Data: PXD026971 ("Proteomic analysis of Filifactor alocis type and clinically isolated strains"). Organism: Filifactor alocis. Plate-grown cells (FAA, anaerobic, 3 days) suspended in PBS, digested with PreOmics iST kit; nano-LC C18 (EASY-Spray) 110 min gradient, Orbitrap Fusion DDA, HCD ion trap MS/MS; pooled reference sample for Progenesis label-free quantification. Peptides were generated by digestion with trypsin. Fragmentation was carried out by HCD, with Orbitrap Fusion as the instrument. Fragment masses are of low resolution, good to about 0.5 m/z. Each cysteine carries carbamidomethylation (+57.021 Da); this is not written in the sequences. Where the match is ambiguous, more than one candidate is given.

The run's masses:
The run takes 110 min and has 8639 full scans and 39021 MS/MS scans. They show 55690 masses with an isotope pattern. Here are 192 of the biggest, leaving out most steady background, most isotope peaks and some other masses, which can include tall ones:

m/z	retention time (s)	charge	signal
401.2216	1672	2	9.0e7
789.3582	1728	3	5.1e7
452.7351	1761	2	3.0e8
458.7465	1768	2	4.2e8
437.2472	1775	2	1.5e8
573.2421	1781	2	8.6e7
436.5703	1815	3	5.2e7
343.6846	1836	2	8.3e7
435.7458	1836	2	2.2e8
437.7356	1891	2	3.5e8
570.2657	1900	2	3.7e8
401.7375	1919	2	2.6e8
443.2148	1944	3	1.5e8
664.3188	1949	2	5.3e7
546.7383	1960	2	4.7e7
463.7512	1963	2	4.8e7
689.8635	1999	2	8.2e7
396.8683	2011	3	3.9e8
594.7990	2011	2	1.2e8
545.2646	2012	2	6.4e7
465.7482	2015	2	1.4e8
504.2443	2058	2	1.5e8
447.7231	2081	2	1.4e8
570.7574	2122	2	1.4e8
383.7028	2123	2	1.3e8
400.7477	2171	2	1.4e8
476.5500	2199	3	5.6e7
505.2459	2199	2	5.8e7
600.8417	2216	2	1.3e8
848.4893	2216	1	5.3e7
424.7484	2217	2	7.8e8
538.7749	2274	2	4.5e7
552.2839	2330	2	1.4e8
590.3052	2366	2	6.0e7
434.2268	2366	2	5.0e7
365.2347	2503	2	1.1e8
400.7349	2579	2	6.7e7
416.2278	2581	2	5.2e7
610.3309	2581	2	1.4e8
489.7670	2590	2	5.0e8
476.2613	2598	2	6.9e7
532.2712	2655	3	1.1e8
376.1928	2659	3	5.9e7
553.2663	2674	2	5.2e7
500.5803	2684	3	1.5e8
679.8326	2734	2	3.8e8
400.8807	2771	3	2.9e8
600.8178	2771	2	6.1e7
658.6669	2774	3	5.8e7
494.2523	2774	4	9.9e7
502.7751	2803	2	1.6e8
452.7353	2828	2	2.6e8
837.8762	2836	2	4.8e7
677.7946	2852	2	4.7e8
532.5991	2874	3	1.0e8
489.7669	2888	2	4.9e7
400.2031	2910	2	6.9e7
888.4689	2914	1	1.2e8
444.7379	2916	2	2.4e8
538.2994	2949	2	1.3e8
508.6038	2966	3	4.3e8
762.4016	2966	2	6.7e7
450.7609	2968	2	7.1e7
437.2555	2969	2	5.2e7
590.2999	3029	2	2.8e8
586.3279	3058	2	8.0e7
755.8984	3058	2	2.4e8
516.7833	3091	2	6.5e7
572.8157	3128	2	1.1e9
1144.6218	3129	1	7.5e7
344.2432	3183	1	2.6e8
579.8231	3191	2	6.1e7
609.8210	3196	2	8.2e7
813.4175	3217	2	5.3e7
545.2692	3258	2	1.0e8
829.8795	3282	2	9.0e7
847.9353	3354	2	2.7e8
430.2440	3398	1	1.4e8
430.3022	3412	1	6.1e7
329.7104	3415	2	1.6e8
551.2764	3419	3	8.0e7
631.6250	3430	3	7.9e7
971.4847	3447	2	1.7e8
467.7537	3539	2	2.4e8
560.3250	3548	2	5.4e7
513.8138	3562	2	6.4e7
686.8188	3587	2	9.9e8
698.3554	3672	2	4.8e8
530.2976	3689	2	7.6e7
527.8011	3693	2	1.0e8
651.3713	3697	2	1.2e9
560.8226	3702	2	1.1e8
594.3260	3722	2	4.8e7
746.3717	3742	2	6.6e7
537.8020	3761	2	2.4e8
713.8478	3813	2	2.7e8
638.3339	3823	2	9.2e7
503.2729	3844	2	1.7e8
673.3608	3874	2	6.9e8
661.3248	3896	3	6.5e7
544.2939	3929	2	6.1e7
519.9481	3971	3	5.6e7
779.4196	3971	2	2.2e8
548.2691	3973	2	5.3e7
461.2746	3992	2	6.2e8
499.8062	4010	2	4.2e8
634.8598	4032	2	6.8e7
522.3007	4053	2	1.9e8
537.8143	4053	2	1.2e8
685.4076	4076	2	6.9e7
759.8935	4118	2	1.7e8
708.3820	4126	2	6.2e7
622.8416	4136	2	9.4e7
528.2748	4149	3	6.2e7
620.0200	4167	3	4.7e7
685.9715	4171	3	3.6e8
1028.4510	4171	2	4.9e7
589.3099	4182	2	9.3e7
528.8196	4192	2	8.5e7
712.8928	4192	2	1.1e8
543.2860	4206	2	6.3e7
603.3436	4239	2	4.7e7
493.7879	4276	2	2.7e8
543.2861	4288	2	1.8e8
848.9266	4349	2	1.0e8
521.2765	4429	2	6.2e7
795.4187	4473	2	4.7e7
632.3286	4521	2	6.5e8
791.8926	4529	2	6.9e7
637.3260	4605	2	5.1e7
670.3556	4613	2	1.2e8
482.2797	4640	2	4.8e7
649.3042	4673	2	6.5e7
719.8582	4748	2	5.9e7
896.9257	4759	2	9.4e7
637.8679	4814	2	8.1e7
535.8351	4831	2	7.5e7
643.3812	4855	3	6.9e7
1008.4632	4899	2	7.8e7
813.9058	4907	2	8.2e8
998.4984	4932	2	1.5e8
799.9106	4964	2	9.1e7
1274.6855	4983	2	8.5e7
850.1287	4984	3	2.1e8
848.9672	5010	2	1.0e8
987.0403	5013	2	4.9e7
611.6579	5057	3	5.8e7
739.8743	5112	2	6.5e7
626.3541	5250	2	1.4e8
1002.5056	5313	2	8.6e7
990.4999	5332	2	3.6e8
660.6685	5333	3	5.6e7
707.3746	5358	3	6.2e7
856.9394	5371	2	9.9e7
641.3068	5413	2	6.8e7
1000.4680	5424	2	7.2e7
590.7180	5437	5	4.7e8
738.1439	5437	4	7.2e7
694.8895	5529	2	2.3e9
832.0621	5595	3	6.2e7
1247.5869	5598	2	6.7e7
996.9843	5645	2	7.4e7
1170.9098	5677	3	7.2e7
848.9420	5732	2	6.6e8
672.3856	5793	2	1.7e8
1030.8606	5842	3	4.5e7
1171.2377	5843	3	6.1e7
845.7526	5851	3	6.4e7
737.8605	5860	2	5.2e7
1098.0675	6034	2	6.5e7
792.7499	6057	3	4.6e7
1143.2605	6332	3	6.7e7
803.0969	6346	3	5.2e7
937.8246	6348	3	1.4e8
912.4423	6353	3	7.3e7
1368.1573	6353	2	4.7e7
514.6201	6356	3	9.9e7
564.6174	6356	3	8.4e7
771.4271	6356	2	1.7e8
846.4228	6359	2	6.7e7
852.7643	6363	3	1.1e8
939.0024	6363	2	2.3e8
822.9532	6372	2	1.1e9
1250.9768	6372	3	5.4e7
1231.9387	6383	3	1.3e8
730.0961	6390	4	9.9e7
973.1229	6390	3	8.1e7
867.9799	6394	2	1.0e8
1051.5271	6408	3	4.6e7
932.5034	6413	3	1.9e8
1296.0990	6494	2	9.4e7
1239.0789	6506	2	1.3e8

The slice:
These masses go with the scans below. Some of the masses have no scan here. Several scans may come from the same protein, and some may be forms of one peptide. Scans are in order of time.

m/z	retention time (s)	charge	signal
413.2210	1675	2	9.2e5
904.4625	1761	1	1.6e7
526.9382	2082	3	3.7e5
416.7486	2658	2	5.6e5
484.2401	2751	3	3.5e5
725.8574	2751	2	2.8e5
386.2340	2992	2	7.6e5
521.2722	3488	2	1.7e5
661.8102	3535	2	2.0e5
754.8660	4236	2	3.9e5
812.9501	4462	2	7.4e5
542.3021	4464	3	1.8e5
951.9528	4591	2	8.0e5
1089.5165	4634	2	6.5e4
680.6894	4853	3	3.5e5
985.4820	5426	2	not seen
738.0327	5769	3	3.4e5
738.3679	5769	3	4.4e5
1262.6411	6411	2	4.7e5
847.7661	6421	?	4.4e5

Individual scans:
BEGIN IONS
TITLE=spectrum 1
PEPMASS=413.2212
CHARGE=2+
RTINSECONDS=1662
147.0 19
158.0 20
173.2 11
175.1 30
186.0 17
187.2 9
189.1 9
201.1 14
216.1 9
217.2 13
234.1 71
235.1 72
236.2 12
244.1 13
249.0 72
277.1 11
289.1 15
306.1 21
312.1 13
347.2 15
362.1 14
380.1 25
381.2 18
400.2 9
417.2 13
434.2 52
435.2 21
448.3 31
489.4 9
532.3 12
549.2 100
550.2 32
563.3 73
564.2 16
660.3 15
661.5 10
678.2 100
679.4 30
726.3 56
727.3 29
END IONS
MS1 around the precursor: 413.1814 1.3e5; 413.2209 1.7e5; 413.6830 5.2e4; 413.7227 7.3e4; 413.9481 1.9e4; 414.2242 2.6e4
Best hit: VYDTISK
How sure: very strong, 98%
Source protein: Phosphoribosylamine--glycine ligase (purD, D6GSD6)
Marked peaks: 147.0 (y1) | 234.1 (y2) | 347.2 (y3) | 448.3 (y4) | 563.3 (y5) | 726.3 (y6) | 235.1 (a2) | 564.2 (y5 iso1) | 727.3 (y6 iso1)

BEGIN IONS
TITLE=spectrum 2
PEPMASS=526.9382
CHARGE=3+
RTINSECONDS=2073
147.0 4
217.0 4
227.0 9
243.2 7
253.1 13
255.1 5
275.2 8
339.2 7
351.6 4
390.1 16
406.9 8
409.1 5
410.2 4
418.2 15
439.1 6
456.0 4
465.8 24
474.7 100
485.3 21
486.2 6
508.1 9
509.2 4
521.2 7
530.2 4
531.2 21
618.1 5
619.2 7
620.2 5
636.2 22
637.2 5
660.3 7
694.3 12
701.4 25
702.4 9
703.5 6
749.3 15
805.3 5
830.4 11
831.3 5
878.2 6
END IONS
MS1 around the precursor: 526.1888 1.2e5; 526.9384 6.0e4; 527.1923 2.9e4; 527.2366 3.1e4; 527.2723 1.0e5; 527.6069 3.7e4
Best hit: KDNYDIESEPLKK
How sure: very strong, 99%
Source protein: Phosphoribosylamine--glycine ligase (purD, D6GSD6)
Marked peaks: 147.0 (y1) | 275.2 (y2) | 485.3 (y4) | 243.2 (y4++) | 701.4 (y6) | 830.4 (y7) | 636.2 (b5) | 749.3 (b6) | 878.2 (b7) | 227.0 (b2-NH3) | 619.2 (b5-NH3) | 474.7 (b8-H2O++ or b8-NH3++) | 486.2 (y4 iso1) | 637.2 (b5 iso1) | 702.4 (y6 iso1) | 831.3 (y7 iso1)

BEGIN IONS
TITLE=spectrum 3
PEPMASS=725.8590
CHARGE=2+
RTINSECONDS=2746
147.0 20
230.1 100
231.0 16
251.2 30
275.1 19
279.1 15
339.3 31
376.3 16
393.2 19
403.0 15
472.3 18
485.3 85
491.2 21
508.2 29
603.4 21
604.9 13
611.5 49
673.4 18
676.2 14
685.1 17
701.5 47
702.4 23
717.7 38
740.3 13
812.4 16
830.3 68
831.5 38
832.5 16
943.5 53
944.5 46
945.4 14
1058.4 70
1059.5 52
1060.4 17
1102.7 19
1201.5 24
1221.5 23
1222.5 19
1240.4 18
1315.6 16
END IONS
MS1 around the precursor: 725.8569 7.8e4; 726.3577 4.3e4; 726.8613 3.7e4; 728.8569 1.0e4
Against scan 2, this peptide measures about 128.09 Da lighter. Recurring here: that scan's y1, y2, y4, y6 and y7. Moved by the same mass: scan 2's b5 to 508.2 (b4 here).
Best hit: DNYDIESEPLKK
How sure: very strong, 99%
Source protein: Phosphoribosylamine--glycine ligase (purD, D6GSD6)
Marked peaks: 147.0 (y1) | 275.1 (y2) | 485.3 (y4) | 701.5 (y6) | 830.3 (y7) | 943.5 (y8) | 472.3 (y8++) | 1058.4 (y9) | 1221.5 (y10) | 611.5 (y10++) | 230.1 (b2) | 393.2 (b3) | 508.2 (b4) | 812.4 (y7-H2O) | 376.3 (b3-NH3) | 491.2 (b4-NH3) | 717.7 (precursor-NH3++) | 702.4 (y6 iso1) | 831.5 (y7 iso1) | 1059.5 (y9 iso1) | 1222.5 (y10 iso1)

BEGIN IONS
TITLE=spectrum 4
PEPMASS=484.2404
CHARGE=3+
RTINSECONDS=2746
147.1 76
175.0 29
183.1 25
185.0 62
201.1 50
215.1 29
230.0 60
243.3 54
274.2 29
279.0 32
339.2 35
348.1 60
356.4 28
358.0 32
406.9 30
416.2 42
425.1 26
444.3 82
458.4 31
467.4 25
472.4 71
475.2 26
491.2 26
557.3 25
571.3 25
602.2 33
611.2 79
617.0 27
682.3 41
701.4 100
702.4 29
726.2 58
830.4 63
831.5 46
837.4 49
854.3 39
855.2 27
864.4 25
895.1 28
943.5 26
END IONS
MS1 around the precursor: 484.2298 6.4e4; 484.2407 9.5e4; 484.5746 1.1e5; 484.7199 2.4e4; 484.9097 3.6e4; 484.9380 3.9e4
The same neutral mass as scan 3, at another charge and at about the same time. The peaks in common include scan 3's b2, y1, y6, y7, y8, y8++ and y10++.
Best hit: DNYDIESEPLKK
How sure: very strong, 99%
Source protein: Phosphoribosylamine--glycine ligase (purD, D6GSD6)
Marked peaks: 147.1 (y1) | 243.3 (y4++) | 701.4 (y6) | 830.4 (y7) | 416.2 (y7++) | 943.5 (y8) | 472.4 (y8++) | 611.2 (y10++) | 230.0 (b2) | 837.4 (b7) | 467.4 (y4-H2O) | 491.2 (b4-NH3) | 475.2 (b8-H2O++ or b8-NH3++) | 702.4 (y6 iso1)

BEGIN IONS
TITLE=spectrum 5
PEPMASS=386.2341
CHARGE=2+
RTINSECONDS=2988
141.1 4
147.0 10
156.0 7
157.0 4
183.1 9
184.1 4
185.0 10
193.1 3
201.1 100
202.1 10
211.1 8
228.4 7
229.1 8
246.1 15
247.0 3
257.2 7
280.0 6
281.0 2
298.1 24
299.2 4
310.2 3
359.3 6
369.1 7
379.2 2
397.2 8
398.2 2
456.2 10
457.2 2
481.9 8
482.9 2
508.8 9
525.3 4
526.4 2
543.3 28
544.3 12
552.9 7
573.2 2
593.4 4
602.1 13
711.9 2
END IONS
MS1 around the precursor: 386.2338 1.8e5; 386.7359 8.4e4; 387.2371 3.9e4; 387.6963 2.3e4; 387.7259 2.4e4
Best hit: DISPLVK
How sure: strong, 85%
Alternatives: something unlisted (very weak, 15%)
Source protein: Phosphoribosylamine--glycine ligase (purD, D6GSD6)
Marked peaks: 147.0 (y1) | 246.1 (y2) | 359.3 (y3) | 456.2 (y4) | 543.3 (y5) | 525.3 (y5-H2O) | 211.1 (b2-H2O) | 298.1 (b3-H2O) | 201.1 (a2) | 457.2 (y4 iso1) | 544.3 (y5 iso1)

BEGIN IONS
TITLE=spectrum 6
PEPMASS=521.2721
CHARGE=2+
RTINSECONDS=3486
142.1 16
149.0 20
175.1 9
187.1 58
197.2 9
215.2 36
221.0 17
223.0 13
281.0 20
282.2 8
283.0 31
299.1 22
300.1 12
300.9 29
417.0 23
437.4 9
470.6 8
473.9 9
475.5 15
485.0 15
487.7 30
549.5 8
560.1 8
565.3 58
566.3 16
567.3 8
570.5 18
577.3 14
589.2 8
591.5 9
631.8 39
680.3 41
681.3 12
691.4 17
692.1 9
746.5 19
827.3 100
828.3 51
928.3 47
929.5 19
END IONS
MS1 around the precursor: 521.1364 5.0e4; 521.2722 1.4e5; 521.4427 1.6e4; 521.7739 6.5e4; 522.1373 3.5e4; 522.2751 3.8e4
Best hit: ITFDGAVYR
How sure: strong, 90%
Source protein: Phosphoribosylamine--glycine ligase (purD, D6GSD6)
Marked peaks: 175.1 (y1) | 437.4 (y3) | 565.3 (y5) | 283.0 (y5++) | 680.3 (y6) | 827.3 (y7) | 928.3 (y8) | 215.2 (b2) | 197.2 (b2-H2O) | 187.1 (a2) | 566.3 (y5 iso1) | 681.3 (y6 iso1) | 828.3 (y7 iso1) | 929.5 (y8 iso1)

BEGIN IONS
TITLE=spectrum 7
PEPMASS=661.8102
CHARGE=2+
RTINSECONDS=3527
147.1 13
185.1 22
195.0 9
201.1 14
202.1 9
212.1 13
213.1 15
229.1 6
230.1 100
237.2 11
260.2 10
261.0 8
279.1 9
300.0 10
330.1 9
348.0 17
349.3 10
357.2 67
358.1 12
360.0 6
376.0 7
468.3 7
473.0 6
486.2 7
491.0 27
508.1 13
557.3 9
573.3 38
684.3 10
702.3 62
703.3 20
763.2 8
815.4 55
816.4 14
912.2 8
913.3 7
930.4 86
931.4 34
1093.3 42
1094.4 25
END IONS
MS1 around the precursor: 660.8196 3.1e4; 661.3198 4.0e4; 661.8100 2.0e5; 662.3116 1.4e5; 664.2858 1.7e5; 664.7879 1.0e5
Compared with scan 4, the neutral mass is about 128.09 Da lighter. The peaks in common include scan 4's b2 and y1. Shifted by that mass: that scan's y6 to 573.3 (y5 here), y7 to 702.3 (y6 here), y8 to 815.4 (y7 here).
Best hit: DNYDIESEPLK
How sure: very strong, 99%
Source protein: Phosphoribosylamine--glycine ligase (purD, D6GSD6)
Marked peaks: 147.1 (y1) | 260.2 (y2) | 357.2 (y3) | 486.2 (y4) | 573.3 (y5) | 702.3 (y6) | 815.4 (y7) | 930.4 (y8) | 1093.3 (y9) | 230.1 (b2) | 508.1 (b4) | 468.3 (y4-H2O) | 684.3 (y6-H2O) | 212.1 (b2-H2O) | 213.1 (b2-NH3) | 376.0 (b3-NH3) | 491.0 (b4-NH3) | 358.1 (y3 iso1) | 703.3 (y6 iso1) | 816.4 (y7 iso1) | 931.4 (y8 iso1) | 1094.4 (y9 iso1)

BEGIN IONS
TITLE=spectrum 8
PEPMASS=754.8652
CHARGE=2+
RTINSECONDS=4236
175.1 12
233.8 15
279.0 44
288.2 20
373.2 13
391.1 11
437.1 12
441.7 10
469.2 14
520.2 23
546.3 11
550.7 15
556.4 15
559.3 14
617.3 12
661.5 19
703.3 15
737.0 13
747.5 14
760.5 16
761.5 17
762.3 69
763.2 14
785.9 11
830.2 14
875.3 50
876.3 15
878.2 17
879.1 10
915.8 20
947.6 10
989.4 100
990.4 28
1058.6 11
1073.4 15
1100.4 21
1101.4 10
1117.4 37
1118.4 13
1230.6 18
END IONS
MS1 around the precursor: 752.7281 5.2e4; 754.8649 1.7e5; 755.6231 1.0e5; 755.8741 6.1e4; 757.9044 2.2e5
Best hit: YDIQNLTDEEIR
How sure: very strong, 99%
Source protein: Phosphoribosylamine--glycine ligase (purD, D6GSD6)
Marked peaks: 175.1 (y1) | 288.2 (y2) | 546.3 (y4) | 762.3 (y6) | 875.3 (y7) | 989.4 (y8) | 1117.4 (y9) | 559.3 (y9++) | 1230.6 (y10) | 279.0 (b2) | 520.2 (b4) | 747.5 (b6) | 617.3 (b5-NH3) | 763.2 (y6 iso1) | 876.3 (y7 iso1) | 990.4 (y8 iso1) | 1118.4 (y9 iso1)

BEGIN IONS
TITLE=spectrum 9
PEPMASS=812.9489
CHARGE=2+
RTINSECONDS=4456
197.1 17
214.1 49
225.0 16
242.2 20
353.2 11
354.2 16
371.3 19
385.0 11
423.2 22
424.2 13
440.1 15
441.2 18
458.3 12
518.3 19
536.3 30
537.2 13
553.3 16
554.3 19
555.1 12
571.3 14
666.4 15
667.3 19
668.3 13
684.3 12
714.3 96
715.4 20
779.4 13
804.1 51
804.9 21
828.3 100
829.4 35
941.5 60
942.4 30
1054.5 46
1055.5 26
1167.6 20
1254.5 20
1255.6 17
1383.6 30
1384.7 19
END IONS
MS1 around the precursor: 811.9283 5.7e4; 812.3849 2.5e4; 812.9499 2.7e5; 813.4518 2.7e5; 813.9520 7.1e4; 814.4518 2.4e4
Best hit: QIESLLINPVDQQK
How sure: very strong, 99%
Source protein: Phosphoribosylamine--glycine ligase (purD, D6GSD6)
Marked peaks: 518.3 (y4) | 714.3 (y6) | 828.3 (y7) | 941.5 (y8) | 1054.5 (y9) | 1167.6 (y10) | 1254.5 (y11) | 1383.6 (y12) | 242.2 (b2) | 371.3 (b3) | 458.3 (b4) | 571.3 (b5) | 684.3 (b6) | 225.0 (b2-NH3) | 353.2 (b3-H2O) | 354.2 (b3-NH3) | 440.1 (b4-H2O) | 441.2 (b4-NH3) | 553.3 (b5-H2O) | 554.3 (b5-NH3) | 666.4 (b6-H2O) | 667.3 (b6-NH3) | 779.4 (b7-H2O) | 214.1 (a2) | 804.1 (precursor-H2O++) | 715.4 (y6 iso1) | 829.4 (y7 iso1) | 942.4 (y8 iso1) | 1055.5 (y9 iso1) | 1255.6 (y11 iso1) | 1384.7 (y12 iso1)

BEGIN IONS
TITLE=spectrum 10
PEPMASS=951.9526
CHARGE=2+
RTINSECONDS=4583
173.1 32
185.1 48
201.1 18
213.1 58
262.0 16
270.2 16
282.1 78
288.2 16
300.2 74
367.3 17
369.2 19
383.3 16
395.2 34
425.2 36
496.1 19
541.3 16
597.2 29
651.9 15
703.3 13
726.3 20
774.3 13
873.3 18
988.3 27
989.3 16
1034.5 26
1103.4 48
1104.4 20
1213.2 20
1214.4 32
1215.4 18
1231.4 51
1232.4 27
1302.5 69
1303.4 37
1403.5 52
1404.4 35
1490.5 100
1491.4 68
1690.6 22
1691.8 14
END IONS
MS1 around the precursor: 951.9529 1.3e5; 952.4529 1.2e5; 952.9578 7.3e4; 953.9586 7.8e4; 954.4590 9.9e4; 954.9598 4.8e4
Best hit: VLSISTAQDDFETAYDK
How sure: very strong, 99%
Source protein: Phosphoribosylamine--glycine ligase (purD, D6GSD6)
Marked peaks: 262.0 (y2) | 425.2 (y3) | 496.1 (y4) | 597.2 (y5) | 726.3 (y6) | 873.3 (y7) | 988.3 (y8) | 1103.4 (y9) | 1231.4 (y10) | 1302.5 (y11) | 651.9 (y11++) | 1403.5 (y12) | 1490.5 (y13) | 1690.6 (y15) | 213.1 (b2) | 300.2 (b3) | 1214.4 (y10-NH3) | 282.1 (b3-H2O) | 395.2 (b4-H2O) | 185.1 (a2) | 989.3 (y8 iso1) | 1104.4 (y9 iso1) | 1215.4 (y10-NH3 iso1) | 1232.4 (y10 iso1) | 1303.4 (y11 iso1) | 1404.4 (y12 iso1) | 1491.4 (y13 iso1) | 1691.8 (y15 iso1)

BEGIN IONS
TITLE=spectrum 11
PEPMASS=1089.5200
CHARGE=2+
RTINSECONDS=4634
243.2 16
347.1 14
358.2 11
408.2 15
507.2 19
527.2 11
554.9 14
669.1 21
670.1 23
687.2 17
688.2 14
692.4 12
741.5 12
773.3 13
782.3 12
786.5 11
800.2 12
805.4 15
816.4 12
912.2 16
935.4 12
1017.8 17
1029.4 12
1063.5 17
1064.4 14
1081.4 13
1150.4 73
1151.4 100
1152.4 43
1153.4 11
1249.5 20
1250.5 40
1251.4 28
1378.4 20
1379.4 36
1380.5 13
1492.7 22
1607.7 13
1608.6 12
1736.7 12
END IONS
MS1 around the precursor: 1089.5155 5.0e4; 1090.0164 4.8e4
Best hit: ANGSLEDLEVSEEINACSIK
How sure: very strong, 99%
Source protein: Phosphoribosylamine--glycine ligase (purD, D6GSD6)
Marked peaks: 347.1 (y3) | 507.2 (y4) | 692.4 (y6) | 805.4 (y7) | 1063.5 (y9) | 1150.4 (y10) | 1249.5 (y11) | 1378.4 (y12) | 687.2 (b7) | 800.2 (b8) | 669.1 (b7-H2O) | 670.1 (b7-NH3) | 782.3 (b8-H2O) | 243.2 (b3 or y2-NH3) | 1081.4 (precursor-NH3++) | 1064.4 (y9 iso1)

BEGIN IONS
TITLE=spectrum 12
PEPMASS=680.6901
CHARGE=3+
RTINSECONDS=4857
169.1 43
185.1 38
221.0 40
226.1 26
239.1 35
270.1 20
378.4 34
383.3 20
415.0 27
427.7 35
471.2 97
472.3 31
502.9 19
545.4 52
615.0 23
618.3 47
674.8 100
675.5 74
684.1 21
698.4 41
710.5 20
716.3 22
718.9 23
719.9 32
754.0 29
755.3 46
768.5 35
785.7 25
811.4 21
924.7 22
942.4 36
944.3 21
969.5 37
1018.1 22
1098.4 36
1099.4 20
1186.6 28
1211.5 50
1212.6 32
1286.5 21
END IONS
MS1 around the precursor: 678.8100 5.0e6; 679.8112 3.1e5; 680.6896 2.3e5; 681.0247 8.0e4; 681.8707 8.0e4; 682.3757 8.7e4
Best hit: HTTFQTILEDVHFPQVK
How sure: very strong, 99%
Source protein: Phosphoribosylamine--glycine ligase (purD, D6GSD6)
Marked peaks: 471.2 (y4) | 618.3 (y5) | 755.3 (y6) | 378.4 (y6++) | 427.7 (y7++) | 969.5 (y8) | 1098.4 (y9) | 1211.5 (y10) | 239.1 (b2) | 615.0 (b5) | 716.3 (b6) | 415.0 (b7++) | 942.4 (b8) | 1186.6 (b10) | 785.7 (b13++) | 221.0 (b2-H2O) | 811.4 (b7-H2O) | 674.8 (precursor-H2O+++) | 472.3 (y4 iso1) | 1099.4 (y9 iso1) | 1212.6 (y10 iso1)

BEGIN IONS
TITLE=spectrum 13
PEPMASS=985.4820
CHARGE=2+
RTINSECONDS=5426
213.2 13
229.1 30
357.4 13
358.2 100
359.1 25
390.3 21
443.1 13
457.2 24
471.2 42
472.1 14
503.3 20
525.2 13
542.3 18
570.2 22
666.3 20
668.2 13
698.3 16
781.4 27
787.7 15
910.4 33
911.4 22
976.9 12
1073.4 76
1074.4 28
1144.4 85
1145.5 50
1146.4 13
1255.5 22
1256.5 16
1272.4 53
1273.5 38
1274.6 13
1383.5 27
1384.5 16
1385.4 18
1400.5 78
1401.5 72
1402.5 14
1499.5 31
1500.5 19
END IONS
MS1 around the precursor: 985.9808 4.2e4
Best hit: LDELVQQAYEDYLNTR
How sure: very strong, 99%
Source protein: Phosphoribosylamine--glycine ligase (purD, D6GSD6)
Marked peaks: 390.3 (y3) | 503.3 (y4) | 666.3 (y5) | 781.4 (y6) | 910.4 (y7) | 1073.4 (y8) | 1144.4 (y9) | 1272.4 (y10) | 1400.5 (y11) | 1499.5 (y12) | 229.1 (b2) | 358.2 (b3) | 471.2 (b4) | 570.2 (b5) | 698.3 (b6) | 1255.5 (y10-NH3) | 1383.5 (y11-NH3) | 443.1 (a4) | 542.3 (a5) | 359.1 (b3 iso1) | 472.1 (b4 iso1) | 911.4 (y7 iso1) | 1074.4 (y8 iso1) | 1145.5 (y9 iso1) | 1256.5 (y10-NH3 iso1) | 1273.5 (y10 iso1) | 1384.5 (y11-NH3 iso1) | 1401.5 (y11 iso1) | 1500.5 (y12 iso1)

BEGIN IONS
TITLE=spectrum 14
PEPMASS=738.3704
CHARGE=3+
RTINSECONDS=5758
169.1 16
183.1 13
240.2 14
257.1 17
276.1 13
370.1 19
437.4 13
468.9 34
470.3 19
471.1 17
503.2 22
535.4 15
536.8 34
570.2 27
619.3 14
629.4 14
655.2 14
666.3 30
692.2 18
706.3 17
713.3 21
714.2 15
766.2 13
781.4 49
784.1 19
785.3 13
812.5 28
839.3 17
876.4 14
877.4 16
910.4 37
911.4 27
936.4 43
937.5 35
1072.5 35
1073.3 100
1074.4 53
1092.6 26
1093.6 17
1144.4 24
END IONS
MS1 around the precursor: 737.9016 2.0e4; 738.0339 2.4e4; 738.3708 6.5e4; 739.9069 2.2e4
Best hit: NKLDELVQQAYEDYLNTR selected as M+1
How sure: very strong, 99%
Source protein: Phosphoribosylamine--glycine ligase (purD, D6GSD6)
Marked peaks: 276.1 (y2) | 503.2 (y4) | 666.3 (y5) | 781.4 (y6) | 910.4 (y7) | 1073.3 (y8) | 1144.4 (y9) | 713.3 (b6) | 812.5 (b7) | 570.2 (b10++) | 911.4 (y7 iso1) | 1074.4 (y8 iso1)

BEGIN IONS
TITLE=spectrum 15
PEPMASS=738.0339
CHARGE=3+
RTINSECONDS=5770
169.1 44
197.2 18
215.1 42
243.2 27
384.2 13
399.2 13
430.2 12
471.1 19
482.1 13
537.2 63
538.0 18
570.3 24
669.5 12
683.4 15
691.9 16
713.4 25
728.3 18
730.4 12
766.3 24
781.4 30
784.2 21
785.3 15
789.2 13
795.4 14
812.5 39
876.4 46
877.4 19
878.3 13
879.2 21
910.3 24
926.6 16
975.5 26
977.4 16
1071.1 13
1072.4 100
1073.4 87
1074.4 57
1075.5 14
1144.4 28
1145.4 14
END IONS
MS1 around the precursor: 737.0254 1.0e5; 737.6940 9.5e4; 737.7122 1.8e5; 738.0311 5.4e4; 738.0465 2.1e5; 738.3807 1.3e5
Compared with scan 13, the neutral mass is about 242.13 Da heavier. Shared peaks include scan 13's y6, y7 and y9. Shifted by that mass: that scan's b2 to 471.1 (b4 here), b4 to 713.4 (b6 here), b5 to 812.5 (b7 here).
Best hit: NKLDELVQQAYEDYLNTR
How sure: strong, 90%
Source protein: Phosphoribosylamine--glycine ligase (purD, D6GSD6)
Marked peaks: 781.4 (y6) | 910.3 (y7) | 537.2 (y8++) | 1144.4 (y9) | 243.2 (b2) | 471.1 (b4) | 713.4 (b6) | 812.5 (b7) | 570.3 (b10++) | 691.9 (y11-H2O++) | 795.4 (b7-NH3) | 215.1 (a2) | 1145.4 (y9 iso1)

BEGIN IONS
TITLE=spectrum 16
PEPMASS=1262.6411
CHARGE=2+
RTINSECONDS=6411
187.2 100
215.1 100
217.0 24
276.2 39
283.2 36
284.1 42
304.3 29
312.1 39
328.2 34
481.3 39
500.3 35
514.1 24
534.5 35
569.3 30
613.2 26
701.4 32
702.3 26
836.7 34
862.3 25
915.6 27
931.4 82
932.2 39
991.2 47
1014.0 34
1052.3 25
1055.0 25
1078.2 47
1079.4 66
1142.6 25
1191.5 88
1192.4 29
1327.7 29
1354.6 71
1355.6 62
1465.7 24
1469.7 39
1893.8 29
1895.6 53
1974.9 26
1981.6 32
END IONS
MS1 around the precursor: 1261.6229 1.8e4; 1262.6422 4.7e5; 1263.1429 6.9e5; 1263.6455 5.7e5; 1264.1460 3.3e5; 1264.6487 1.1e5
Best hit: TILSESPVDDIYLFDDALQLEK
How sure: very strong, 99%
Source protein: Phosphoribosylamine--glycine ligase (purD, D6GSD6)
Marked peaks: 276.2 (y2) | 701.4 (y6) | 931.4 (y8) | 1191.5 (y10) | 1354.6 (y11) | 1893.8 (y16) | 991.2 (y17++) | 215.1 (b2) | 328.2 (b3) | 613.2 (b6-H2O) | 187.2 (a2) | 1142.6 (a11) | 932.2 (y8 iso1) | 1192.4 (y10 iso1) | 1355.6 (y11 iso1)

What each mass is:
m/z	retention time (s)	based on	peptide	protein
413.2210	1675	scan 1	VYDTISK	purD
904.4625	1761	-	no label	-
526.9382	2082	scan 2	KDNYDIESEPLKK	purD
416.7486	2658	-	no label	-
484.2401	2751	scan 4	DNYDIESEPLKK	purD
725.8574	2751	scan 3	DNYDIESEPLKK	purD
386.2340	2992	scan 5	DISPLVK	purD
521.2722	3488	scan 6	ITFDGAVYR	purD
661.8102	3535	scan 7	DNYDIESEPLK	purD
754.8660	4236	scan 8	YDIQNLTDEEIR	purD
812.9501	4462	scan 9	QIESLLINPVDQQK	purD
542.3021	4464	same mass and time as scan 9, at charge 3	QIESLLINPVDQQK	purD
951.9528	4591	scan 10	VLSISTAQDDFETAYDK	purD
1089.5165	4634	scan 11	ANGSLEDLEVSEEINACSIK	purD
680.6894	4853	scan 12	HTTFQTILEDVHFPQVK	purD
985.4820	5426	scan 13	LDELVQQAYEDYLNTR	purD
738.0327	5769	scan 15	NKLDELVQQAYEDYLNTR	purD
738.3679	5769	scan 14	NKLDELVQQAYEDYLNTR selected as M+1	purD
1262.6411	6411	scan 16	TILSESPVDDIYLFDDALQLEK	purD
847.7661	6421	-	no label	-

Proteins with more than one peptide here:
- Scans 1, 2, 3, 4, 5, 6, 7, 8, 9, 10, 11, 12, 13, 14, 15 and 16: 14 peptides of Phosphoribosylamine--glycine ligase (purD, D6GSD6). These scans cover residues 381-413, 415-421, 428-440, 459-470, 475-496, 552-565, 647-681 and 705-724 of its 1651 residues.